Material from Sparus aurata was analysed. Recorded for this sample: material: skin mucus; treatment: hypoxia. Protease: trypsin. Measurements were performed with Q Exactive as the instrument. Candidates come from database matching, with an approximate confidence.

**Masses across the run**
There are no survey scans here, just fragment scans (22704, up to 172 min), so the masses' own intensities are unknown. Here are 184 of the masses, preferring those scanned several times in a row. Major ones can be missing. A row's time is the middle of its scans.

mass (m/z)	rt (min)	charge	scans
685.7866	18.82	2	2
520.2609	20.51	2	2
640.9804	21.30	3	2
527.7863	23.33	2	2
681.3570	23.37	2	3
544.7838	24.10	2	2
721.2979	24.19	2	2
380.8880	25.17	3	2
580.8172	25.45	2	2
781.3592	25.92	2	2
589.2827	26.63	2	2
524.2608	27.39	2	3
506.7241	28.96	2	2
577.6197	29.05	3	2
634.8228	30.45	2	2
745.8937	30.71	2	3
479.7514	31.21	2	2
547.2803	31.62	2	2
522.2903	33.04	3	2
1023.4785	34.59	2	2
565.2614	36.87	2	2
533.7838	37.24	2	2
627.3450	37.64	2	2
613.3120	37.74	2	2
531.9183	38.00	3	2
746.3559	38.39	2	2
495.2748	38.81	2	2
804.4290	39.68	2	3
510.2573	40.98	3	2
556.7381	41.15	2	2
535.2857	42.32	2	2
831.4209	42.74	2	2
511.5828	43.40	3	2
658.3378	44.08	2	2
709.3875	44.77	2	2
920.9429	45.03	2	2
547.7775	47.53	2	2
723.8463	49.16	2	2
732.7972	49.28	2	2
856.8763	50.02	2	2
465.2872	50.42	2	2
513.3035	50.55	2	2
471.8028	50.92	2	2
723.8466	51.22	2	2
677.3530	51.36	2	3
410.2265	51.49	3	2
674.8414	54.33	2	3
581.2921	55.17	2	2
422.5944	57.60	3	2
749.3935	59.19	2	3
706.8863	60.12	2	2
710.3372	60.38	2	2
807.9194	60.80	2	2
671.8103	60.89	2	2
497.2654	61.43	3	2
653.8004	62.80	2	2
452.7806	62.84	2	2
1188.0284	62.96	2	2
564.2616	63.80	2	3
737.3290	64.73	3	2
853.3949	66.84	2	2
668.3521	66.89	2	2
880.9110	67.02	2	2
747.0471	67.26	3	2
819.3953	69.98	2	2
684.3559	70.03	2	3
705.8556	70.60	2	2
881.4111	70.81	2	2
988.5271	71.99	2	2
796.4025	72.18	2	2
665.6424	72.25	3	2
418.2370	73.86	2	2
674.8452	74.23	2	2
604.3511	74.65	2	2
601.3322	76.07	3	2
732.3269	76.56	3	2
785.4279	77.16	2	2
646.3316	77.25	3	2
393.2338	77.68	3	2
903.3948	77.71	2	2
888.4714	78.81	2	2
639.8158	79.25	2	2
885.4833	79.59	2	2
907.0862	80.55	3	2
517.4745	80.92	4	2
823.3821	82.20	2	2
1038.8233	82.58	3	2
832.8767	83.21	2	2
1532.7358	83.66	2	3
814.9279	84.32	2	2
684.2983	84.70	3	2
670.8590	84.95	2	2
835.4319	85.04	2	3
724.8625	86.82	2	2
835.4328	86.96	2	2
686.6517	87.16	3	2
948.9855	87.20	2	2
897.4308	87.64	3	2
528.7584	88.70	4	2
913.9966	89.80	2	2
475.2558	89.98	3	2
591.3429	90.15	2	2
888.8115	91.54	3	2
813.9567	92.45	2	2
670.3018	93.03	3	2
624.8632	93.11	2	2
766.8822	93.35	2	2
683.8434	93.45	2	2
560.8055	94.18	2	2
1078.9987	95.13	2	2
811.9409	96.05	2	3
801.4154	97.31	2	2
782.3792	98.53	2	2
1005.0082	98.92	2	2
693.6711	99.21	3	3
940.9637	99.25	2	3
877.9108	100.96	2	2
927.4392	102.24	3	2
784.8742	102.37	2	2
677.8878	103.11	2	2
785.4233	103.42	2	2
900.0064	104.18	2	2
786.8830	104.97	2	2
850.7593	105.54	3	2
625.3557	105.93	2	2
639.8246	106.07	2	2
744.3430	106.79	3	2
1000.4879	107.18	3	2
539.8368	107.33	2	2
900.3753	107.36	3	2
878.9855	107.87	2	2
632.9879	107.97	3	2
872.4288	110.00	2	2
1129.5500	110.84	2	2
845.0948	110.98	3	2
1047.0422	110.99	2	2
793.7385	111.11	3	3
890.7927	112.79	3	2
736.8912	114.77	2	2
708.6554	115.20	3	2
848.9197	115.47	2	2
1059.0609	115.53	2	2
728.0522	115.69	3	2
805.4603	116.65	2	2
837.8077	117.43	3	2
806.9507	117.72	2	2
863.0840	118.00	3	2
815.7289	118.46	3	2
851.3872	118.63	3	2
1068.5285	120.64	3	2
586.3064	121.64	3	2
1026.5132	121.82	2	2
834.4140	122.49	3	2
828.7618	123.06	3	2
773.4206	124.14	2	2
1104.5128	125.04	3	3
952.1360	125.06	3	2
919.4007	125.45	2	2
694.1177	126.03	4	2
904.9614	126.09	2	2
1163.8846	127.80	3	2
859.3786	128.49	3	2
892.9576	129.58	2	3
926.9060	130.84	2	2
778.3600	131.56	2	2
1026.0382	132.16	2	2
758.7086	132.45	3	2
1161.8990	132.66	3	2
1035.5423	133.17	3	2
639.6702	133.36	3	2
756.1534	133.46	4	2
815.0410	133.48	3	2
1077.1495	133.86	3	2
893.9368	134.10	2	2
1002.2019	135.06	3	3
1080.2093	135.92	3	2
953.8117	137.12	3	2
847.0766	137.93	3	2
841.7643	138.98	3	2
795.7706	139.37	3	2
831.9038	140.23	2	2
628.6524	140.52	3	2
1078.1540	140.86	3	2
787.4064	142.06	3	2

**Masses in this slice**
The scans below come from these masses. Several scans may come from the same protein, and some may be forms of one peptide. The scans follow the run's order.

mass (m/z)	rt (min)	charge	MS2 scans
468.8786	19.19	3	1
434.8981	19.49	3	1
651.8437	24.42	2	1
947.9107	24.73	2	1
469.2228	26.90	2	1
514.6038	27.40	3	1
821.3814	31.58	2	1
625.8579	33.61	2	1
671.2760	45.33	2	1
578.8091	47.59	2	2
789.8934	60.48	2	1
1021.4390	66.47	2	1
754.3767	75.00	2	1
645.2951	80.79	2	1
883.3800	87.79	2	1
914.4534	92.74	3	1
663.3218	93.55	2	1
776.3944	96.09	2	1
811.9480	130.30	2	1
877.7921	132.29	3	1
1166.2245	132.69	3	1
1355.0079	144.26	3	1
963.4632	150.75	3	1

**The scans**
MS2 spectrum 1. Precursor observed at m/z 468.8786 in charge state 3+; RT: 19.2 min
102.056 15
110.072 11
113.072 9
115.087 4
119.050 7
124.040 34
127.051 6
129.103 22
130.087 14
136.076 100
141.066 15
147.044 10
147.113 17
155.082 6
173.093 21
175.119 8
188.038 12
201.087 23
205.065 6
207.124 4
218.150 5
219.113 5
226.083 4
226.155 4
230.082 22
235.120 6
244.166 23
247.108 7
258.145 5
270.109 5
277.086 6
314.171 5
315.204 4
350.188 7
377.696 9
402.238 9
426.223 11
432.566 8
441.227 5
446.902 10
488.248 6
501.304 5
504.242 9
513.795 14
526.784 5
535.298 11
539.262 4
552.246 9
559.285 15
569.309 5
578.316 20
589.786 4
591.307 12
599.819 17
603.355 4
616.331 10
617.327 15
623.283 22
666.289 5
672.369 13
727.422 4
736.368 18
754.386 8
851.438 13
Peptide matches: {"YM[Oxidation]ENPHLNNEK": 0.99}
Fragment annotation: 147.113 y1, 504.242 y4, 617.327 y5, 754.386 y6, 377.696 y6(2+), 851.438 y7, 426.223 y7(2+), 129.103 y1-H2O, 130.087 y1-NH3, 258.145 y2-H2O, 736.368 y6-H2O, 247.108 b2-CH4SO, 102.056 E immonium, 110.072 H immonium, 136.076 Y immonium

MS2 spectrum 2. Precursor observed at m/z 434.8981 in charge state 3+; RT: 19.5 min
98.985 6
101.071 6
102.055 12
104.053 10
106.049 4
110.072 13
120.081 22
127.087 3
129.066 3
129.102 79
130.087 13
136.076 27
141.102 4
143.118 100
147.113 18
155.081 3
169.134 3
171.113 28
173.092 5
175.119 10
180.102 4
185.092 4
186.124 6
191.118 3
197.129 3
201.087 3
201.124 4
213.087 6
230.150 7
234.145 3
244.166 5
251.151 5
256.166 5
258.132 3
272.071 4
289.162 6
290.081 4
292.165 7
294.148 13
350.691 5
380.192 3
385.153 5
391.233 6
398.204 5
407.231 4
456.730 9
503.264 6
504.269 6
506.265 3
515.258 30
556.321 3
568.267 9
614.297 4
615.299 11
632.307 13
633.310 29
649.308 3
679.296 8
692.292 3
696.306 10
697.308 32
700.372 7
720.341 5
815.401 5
Peptide matches: {"YKVPDGKPENR": 0.99}
Fragment annotation: 175.119 y1, 289.162 y2, 515.258 y4, 258.132 y4(2+), 700.372 y6, 350.691 y6(2+), 815.401 y7, 456.730 y8(2+), 506.265 y9(2+), 292.165 b2, 391.233 b3, 102.055 E immonium, 136.076 Y immonium

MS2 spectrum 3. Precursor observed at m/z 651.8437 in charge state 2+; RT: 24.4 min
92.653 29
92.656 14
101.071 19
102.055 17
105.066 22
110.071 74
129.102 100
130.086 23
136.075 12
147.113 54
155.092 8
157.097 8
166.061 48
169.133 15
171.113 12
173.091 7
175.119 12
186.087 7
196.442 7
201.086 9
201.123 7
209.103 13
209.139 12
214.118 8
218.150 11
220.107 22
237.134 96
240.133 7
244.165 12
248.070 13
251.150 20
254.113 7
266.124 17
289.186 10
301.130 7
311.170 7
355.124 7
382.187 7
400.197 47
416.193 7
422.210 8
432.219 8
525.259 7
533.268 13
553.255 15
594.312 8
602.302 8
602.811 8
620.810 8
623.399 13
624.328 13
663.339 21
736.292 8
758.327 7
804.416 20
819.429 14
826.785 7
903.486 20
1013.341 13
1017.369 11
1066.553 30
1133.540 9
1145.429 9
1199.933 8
Peptide matches: {"VHYVGTLTNGNK": 0.99}
Fragment annotation: 147.113 y1, 432.219 y4, 533.268 y5, 804.416 y8, 903.486 y9, 1066.553 y10, 602.302 y11(2+), 237.134 b2, 400.197 b3, 129.102 y1-H2O, 130.086 y1-NH3, 382.187 b3-H2O, 209.139 a2, 110.071 H immonium, 136.075 Y immonium

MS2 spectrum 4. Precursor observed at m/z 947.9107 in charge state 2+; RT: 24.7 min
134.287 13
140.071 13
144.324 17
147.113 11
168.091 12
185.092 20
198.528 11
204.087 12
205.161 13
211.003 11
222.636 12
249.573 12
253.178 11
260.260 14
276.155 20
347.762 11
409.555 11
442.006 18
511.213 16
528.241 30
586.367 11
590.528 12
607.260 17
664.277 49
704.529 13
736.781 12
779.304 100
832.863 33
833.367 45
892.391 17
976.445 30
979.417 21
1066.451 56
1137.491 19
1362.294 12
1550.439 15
Peptide matches: {"ETPSTNQASSIN[Deamidated]GTDDEK": 0.99}
Fragment annotation: 147.113 y1, 276.155 y2, 607.260 y5, 664.277 y6, 779.304 y7, 892.391 y8, 979.417 y9, 1066.451 y10, 1137.491 y11, 832.863 y16(2+), 185.092 PS internal, 528.241 PSTNQ internal, 833.367 y16(2+) M+1

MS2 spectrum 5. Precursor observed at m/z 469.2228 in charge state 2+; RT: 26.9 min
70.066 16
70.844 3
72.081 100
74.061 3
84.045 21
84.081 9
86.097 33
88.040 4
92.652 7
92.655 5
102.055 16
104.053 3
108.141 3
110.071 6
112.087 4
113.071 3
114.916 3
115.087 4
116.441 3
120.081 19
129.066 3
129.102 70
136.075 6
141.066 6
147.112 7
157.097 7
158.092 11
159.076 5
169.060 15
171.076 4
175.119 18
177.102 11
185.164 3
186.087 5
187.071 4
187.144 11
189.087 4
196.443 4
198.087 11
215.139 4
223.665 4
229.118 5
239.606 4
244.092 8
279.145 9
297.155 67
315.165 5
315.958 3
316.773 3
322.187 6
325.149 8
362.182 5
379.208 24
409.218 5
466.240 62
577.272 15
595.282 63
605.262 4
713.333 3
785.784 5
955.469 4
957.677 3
Peptide matches: {"EGGVESGFR": 0.99}
Fragment annotation: 175.119 y1, 322.187 y2, 379.208 y3, 466.240 y4, 595.282 y5, 187.071 b2, 244.092 b3, 158.092 y1-NH3, 362.182 y3-NH3, 577.272 y5-H2O, 169.060 b2-H2O, 325.149 b4-H2O, 102.055 a1, 159.076 a2, 129.102 GV-CO internal, 157.097 GV internal, 229.118 VE internal, 72.081 V immonium, 84.045 E-H2O immonium, 112.087 R-NH3 immonium, 120.081 F immonium

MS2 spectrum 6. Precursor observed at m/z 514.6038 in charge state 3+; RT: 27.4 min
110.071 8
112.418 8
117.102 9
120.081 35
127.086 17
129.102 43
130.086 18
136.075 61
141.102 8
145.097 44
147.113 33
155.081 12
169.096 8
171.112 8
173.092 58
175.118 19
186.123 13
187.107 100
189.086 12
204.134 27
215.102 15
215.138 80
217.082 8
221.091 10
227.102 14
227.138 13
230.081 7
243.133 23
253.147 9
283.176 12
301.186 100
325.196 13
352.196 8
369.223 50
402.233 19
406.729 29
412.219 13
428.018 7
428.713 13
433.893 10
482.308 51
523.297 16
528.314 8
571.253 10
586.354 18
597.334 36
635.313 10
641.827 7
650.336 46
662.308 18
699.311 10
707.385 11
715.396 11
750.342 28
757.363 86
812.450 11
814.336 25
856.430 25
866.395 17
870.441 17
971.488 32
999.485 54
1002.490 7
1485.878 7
Peptide matches: {"LEPARPTPSYEPGK": 0.90}
Fragment annotation: 147.113 y1, 204.134 y2, 301.186 y3, 650.336 y12(2+), 433.893 y12(3+), 243.133 b2, 129.102 y1-H2O, 130.086 y1-NH3, 186.123 y2-H2O, 187.107 y2-NH3, 283.176 y3-H2O, 412.219 y4-H2O, 662.308 y6-H2O, 641.827 y12-NH3(2+), 215.138 a2, 325.196 PAR internal, 523.297 PARPT internal, 136.075 Y immonium
Probably co-isolated: TAVC[Carbamidomethyl]DIPPR (2+), giving 173.092 b2, 175.118 y1, 369.223 y3, 482.308 y4, 597.334 y5, 757.363 y6, 856.430 y7

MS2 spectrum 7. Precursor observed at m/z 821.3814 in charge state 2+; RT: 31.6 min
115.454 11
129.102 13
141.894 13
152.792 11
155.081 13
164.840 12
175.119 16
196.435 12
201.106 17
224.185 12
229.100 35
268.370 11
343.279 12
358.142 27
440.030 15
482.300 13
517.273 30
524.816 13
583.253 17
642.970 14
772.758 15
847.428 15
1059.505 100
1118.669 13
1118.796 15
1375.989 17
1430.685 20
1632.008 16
Peptide matches: {"GPAPMEPDTTQPGTSR": 0.90}
Fragment annotation: 175.119 y1, 517.273 y5, 847.428 y8, 1059.505 y10, 155.081 b2, 583.253 b6, 358.142 PME internal

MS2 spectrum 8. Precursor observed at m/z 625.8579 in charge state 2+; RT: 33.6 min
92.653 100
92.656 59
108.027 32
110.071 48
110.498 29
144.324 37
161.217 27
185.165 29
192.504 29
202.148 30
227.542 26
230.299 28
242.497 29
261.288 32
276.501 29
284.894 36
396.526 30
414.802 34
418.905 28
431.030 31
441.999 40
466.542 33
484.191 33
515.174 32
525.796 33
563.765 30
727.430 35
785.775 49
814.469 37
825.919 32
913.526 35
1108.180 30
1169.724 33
Peptide matches: {"ISHVSPEAAVLK": 0.90}
Fragment annotation: 727.430 y7, 814.469 y8, 913.526 y9, 525.796 y10(2+), 110.071 H immonium

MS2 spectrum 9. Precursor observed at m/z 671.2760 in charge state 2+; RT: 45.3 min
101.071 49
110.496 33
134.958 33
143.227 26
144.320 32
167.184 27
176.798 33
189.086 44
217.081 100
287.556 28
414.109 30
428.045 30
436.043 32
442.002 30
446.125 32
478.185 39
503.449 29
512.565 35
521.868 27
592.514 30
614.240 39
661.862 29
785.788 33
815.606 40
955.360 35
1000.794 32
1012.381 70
Peptide matches: {"SEIGPEDC[Carbamidomethyl]C[Carbamidomethyl]FK": 0.90}
Fragment annotation: 614.240 y4, 955.360 y7, 478.185 y7(2+), 1012.381 y8, 217.081 b2, 189.086 a2

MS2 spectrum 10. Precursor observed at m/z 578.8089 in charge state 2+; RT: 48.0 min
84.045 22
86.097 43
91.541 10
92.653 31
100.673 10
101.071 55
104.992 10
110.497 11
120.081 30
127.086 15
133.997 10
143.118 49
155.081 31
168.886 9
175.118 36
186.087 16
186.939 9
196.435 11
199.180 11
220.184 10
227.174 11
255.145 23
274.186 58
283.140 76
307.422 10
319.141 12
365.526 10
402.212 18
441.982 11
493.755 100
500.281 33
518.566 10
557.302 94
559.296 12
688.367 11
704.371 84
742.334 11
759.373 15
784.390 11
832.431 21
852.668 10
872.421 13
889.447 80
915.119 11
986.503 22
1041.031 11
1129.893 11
Peptide matches: {"AVPGQFGPEVR": 0.99}
Fragment annotation: 175.118 y1, 274.186 y2, 500.281 y4, 557.302 y5, 704.371 y6, 832.431 y7, 889.447 y8, 986.503 y9, 493.755 y9(2+), 872.421 y8-NH3, 143.118 a2, 127.086 PG-CO internal, 155.081 PG internal, 186.087 GQ internal, 283.140 PGQ internal, 84.045 E-H2O immonium, 101.071 Q immonium, 120.081 F immonium

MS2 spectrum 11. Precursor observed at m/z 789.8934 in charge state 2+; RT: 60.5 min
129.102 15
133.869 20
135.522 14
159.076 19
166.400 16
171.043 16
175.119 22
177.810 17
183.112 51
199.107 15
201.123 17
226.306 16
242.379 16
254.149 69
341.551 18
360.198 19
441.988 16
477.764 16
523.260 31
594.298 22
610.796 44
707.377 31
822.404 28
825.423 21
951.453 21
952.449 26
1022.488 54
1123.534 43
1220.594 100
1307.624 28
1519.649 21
Peptide matches: {"LSASPTAEDLAYANR": 0.99}
Fragment annotation: 175.119 y1, 360.198 y3, 523.260 y4, 594.298 y5, 707.377 y6, 822.404 y7, 951.453 y8, 1022.488 y9, 1123.534 y10, 1220.594 y11, 610.796 y11(2+), 1307.624 y12, 201.123 b2, 183.112 b2-H2O, 254.149 b3-H2O, 159.076 SA internal, 199.107 PT internal

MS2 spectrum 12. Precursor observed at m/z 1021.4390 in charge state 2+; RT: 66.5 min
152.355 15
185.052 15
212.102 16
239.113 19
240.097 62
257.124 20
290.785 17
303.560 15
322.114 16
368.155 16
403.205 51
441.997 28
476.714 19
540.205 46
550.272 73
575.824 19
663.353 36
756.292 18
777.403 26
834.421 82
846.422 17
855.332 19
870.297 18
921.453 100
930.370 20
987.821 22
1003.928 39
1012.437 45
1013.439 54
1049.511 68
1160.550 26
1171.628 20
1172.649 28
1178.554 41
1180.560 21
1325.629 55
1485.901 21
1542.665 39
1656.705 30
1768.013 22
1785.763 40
Peptide matches: {"QQENGC[Carbamidomethyl]FEQSGNLFNNR": 0.99}
Fragment annotation: 403.205 y3, 550.272 y4, 663.353 y5, 777.403 y6, 834.421 y7, 921.453 y8, 1049.511 y9, 1178.554 y10, 1325.629 y11, 1542.665 y13, 1656.705 y14, 1785.763 y15, 257.124 b2, 1160.550 y10-H2O, 239.113 b2-H2O, 240.097 b2-NH3, 368.155 b3-H2O, 540.205 b5-NH3, 1012.437 precursor-H2O(2+)

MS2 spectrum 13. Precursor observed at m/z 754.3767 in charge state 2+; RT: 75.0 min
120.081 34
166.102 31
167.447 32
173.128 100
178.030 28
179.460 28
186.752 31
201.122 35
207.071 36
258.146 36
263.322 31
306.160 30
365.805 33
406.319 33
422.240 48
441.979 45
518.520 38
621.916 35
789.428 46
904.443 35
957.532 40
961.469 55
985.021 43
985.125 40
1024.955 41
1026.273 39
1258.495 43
Peptide matches: {"TVTGSTGDSLEVWR": 0.90}
Fragment annotation: 789.428 y6, 904.443 y7, 961.469 y8, 201.122 b2, 173.128 a2, 258.146 VTG internal

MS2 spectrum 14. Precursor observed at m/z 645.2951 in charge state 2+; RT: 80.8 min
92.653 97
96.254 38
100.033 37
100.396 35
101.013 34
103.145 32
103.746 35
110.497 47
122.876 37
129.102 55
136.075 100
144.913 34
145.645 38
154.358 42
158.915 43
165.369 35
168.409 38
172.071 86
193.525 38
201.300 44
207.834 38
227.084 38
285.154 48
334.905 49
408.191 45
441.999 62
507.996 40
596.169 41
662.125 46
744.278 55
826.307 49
Peptide matches: {"NGLESYAFNM[Oxidation]K": 0.90}
Fragment annotation: 408.191 y3, 172.071 b2, 285.154 b3, 129.102 y1-H2O, 136.075 Y immonium

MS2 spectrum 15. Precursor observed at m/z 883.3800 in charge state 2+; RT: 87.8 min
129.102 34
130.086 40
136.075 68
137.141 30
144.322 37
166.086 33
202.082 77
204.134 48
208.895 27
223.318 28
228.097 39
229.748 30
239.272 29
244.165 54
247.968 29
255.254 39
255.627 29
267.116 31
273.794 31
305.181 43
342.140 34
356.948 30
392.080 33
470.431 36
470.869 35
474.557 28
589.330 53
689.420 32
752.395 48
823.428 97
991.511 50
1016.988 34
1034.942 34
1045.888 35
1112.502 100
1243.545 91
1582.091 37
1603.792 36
Peptide matches: {"NSGTYMC[Carbamidomethyl]EAYNAVTGK": 0.99}
Fragment annotation: 204.134 y2, 305.181 y3, 589.330 y6, 752.395 y7, 823.428 y8, 1112.502 y10, 1243.545 y11, 202.082 b2, 129.102 y1-H2O, 130.086 y1-NH3, 342.140 b4-H2O, 136.075 Y immonium

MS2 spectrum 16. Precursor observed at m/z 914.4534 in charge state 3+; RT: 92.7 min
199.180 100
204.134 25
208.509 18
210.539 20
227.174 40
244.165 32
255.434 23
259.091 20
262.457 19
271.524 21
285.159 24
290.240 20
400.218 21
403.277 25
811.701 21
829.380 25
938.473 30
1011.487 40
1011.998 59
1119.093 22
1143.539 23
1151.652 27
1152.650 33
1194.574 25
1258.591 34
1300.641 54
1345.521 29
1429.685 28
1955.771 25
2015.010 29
Peptide matches: not identified

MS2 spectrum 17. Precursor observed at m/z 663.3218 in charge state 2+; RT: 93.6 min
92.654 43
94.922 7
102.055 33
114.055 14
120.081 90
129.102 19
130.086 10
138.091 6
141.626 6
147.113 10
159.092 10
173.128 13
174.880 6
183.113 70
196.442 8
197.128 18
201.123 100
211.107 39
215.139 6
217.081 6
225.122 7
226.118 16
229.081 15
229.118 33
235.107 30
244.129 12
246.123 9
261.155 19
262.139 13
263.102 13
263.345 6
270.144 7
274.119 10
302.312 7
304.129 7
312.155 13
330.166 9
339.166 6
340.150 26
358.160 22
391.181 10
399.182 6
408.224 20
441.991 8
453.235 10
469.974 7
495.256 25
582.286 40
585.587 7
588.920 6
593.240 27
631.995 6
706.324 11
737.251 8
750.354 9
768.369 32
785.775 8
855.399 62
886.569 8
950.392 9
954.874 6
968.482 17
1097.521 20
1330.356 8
Peptide matches: {"EVELSWSSFNK": 0.99}
Fragment annotation: 147.113 y1, 261.155 y2, 408.224 y3, 495.256 y4, 582.286 y5, 768.369 y6, 855.399 y7, 968.482 y8, 1097.521 y9, 229.118 b2, 358.160 b3, 129.102 y1-H2O, 130.086 y1-NH3, 244.129 y2-NH3, 750.354 y6-H2O, 211.107 b2-H2O, 340.150 b3-H2O, 453.235 b4-H2O, 102.055 a1, 201.123 a2, 330.166 a3, 235.107 SF internal, 246.123 SW-CO internal, 274.119 SW internal, 120.081 F immonium, 159.092 W immonium

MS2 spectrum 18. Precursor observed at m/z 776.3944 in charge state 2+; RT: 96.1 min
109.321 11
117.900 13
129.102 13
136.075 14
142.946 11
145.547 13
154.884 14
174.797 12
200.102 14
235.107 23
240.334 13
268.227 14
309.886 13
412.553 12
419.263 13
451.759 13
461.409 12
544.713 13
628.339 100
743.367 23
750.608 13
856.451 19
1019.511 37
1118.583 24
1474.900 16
Peptide matches: {"AQSFVYIDPENIR": 0.99}
Fragment annotation: 628.339 y5, 743.367 y6, 856.451 y7, 1019.511 y8, 1118.583 y9, 200.102 b2, 235.107 SF internal, 136.075 Y immonium

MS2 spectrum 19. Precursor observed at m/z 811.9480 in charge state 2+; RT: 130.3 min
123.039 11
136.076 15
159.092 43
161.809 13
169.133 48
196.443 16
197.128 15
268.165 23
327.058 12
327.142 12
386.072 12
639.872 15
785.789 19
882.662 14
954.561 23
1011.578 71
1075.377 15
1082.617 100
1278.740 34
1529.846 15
Peptide matches: {"ASWPVAGPVDEILIR": 0.90}
Fragment annotation: 954.561 y8, 1011.578 y9, 1082.617 y10, 1278.740 y12, 639.872 y12(2+), 327.142 b3-H2O, 169.133 PV-CO internal, 197.128 PV internal, 268.165 PVA internal, 159.092 W immonium

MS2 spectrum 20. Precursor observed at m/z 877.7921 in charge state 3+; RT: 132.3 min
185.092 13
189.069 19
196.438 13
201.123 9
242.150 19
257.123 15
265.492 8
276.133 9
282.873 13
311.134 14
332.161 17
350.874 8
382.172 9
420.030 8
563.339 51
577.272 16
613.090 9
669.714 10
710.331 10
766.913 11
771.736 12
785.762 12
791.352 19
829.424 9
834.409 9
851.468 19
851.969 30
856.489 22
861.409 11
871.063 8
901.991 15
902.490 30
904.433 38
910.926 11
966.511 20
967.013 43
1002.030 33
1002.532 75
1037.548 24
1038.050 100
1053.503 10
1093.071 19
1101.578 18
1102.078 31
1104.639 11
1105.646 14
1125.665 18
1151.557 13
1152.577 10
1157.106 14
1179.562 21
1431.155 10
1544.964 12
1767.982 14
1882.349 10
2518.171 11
Peptide matches: {"GMLQQAAETGLYQDLRPALLGTER": 0.90}
Fragment annotation: 856.489 y8, 1125.665 y10, 563.339 y10(2+), 851.468 y15(2+), 901.991 y16(2+), 966.511 y17(2+), 1002.030 y18(2+), 1037.548 y19(2+), 1101.578 y20(2+), 189.069 b2, 1093.071 y20-NH3(2+), 851.969 y15(2+) M+1, 902.490 y16(2+) M+1, 967.013 y17(2+) M+1, 1002.532 y18(2+) M+1, 1102.078 y20(2+) M+1

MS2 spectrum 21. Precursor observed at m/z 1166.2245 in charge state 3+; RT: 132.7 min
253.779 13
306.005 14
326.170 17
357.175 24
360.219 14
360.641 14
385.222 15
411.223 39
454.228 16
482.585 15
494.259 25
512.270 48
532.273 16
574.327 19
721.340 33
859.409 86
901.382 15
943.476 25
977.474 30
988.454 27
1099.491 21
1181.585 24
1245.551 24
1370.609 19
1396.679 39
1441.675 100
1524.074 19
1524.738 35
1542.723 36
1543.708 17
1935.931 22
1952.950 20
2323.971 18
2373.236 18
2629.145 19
Peptide matches: {"ENLLSSDAIC[Carbamidomethyl]DVAGVPALETPVEQEPTEEQQK": 0.90}
Fragment annotation: 532.273 y4, 859.409 y7, 988.454 y8, 1245.551 y10, 1441.675 y12, 721.340 y12(2+), 1542.723 y13, 1952.950 y17, 357.175 b3, 943.476 b9, 1099.491 y9-NH3, 1935.931 y17-NH3, 1370.609 b13-H2O, 326.170 PVE internal, 411.223 PALE internal, 454.228 PVEQ internal, 512.270 PALET internal

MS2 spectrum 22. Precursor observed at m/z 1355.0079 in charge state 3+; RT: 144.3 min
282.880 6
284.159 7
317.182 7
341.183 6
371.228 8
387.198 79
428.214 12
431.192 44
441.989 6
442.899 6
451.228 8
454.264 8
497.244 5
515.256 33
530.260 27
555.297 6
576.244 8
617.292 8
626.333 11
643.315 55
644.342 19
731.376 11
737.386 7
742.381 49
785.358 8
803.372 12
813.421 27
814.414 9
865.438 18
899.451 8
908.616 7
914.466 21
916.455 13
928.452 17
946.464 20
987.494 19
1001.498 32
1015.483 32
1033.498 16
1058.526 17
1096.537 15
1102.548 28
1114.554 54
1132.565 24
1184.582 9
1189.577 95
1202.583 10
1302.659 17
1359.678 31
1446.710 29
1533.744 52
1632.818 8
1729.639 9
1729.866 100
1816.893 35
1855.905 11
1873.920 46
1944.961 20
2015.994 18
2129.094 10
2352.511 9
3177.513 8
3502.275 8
Peptide matches: {"ASLVC[Carbamidomethyl]LSSQSVPFADVSWLAAGSPVSSGISTSTAVQQPDR": 0.99}
Fragment annotation: 387.198 y3, 515.256 y4, 643.315 y5, 742.381 y6, 813.421 y7, 914.466 y8, 1001.498 y9, 1102.548 y10, 1189.577 y11, 1302.659 y12, 1359.678 y13, 1446.710 y14, 1533.744 y15, 1632.818 y16, 1729.866 y17, 865.438 y17(2+), 1816.893 y18, 1873.920 y19, 1944.961 y20, 2015.994 y21, 2129.094 y22, 371.228 b4, 644.342 b6, 731.376 b7, 946.464 b9, 1033.498 b10, 1132.565 b11, 497.244 y4-H2O, 1855.905 y19-H2O, 626.333 b6-H2O, 928.452 b9-H2O, 1015.483 b10-H2O, 1114.554 b11-H2O, 284.159 SVP internal, 341.183 GSPV internal, 428.214 PVSSG internal, 431.192 PFAD internal, 530.260 PFADV internal, 617.292 PFADVS internal

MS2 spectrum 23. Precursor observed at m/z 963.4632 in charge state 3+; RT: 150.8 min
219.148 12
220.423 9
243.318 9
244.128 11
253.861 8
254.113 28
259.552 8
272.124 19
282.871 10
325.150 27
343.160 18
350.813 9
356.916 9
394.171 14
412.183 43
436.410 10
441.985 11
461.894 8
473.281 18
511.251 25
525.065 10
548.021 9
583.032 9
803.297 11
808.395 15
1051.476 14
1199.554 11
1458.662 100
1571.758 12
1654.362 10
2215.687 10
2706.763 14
Peptide matches: {"[Acetyl]-AGTASVAGEVFVDALPYFDQGYDAAGVR": 0.90}
Fragment annotation: 473.281 y5, 808.395 y8, 1051.476 y10, 1458.662 y13, 1571.758 y14, 272.124 b3, 343.160 b4, 254.113 b3-H2O, 325.150 b4-H2O, 412.183 b5-H2O, 511.251 b6-H2O, 244.128 a3

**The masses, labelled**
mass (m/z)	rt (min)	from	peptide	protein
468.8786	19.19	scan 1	YM[Oxidation]ENPHLNNEK	Methyltransferase-like protein 27 (A0A671UQD7)
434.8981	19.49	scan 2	YKVPDGKPENR	PPA1
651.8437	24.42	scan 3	VHYVGTLTNGNK	peptidylprolyl isomerase (A0A671TUY9)
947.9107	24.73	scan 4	ETPSTNQASSIN[Deamidated]GTDDEK	HOMER2
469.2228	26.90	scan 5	EGGVESGFR	CAPG
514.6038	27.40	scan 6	LEPARPTPSYEPGK	Complement C3-like (A0A671YCL8)
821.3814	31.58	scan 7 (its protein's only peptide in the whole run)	GPAPMEPDTTQPGTSR	MORC2 (rests on one peptide)
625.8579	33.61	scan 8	ISHVSPEAAVLK	HOMER2
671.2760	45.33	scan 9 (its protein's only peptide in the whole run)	SEIGPEDC[Carbamidomethyl]C[Carbamidomethyl]FK	C-C motif chemokine 3-like (A0A671XP51) (rests on one peptide)
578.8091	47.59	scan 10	AVPGQFGPEVR	CAPG
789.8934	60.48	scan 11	LSASPTAEDLAYANR	Alpha-2-macroglobulin domain-containing protein (A0A671V1M2)
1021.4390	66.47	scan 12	QQENGC[Carbamidomethyl]FEQSGNLFNNR	Alpha-2-macroglobulin domain-containing protein (A0A671V1M2)
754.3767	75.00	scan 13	TVTGSTGDSLEVWR	OPLAH
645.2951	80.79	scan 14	NGLESYAFNM[Oxidation]K	HSPA8
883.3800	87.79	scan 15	NSGTYMC[Carbamidomethyl]EAYNAVTGK	Carcinoembryonic antigen-related cell adhesion molecule 20-like (A0A671TXM6)
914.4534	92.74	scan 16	unknown	-
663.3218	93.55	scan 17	EVELSWSSFNK	CAPG
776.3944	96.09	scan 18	AQSFVYIDPENIR	Alpha-2-macroglobulin domain-containing protein (A0A671V1M2)
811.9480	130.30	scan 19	ASWPVAGPVDEILIR	LARS1
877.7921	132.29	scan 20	GMLQQAAETGLYQDLRPALLGTER	Methyltransferase-like protein 27 (A0A671UQD7)
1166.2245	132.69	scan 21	ENLLSSDAIC[Carbamidomethyl]DVAGVPALETPVEQEPTEEQQK	LRRFIP1
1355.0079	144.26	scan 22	ASLVC[Carbamidomethyl]LSSQSVPFADVSWLAAGSPVSSGISTSTAVQQPDR	Ig-like domain-containing protein (A0A671Z0T2)
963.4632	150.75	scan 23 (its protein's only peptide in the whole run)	[Acetyl]-AGTASVAGEVFVDALPYFDQGYDAAGVR	BCAS2 (rests on one peptide)

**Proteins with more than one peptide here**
- Scans 1 and 20: 2 peptides of Methyltransferase-like protein 27 (LOC115591624, A0A671UQD7). These scans cover residues 99-122 and 205-215 of its 241 residues.
- Scans 4 and 8: 2 peptides of Homer scaffold protein 2 (HOMER2, A0A671Y710). These scans cover residues 146-175 of its 366 residues.
- Scans 5, 10 and 17: 3 peptides of Macrophage-capping protein (CAPG, A0A671VU84). These scans cover residues 23-33, 134-142 and 166-176 of its 361 residues.
- Scans 11, 12 and 18: 3 peptides of Alpha-2-macroglobulin domain-containing protein (LOC115568597, A0A671V1M2). These scans cover residues 987-999, 1009-1025 and 1136-1150 of its 1386 residues.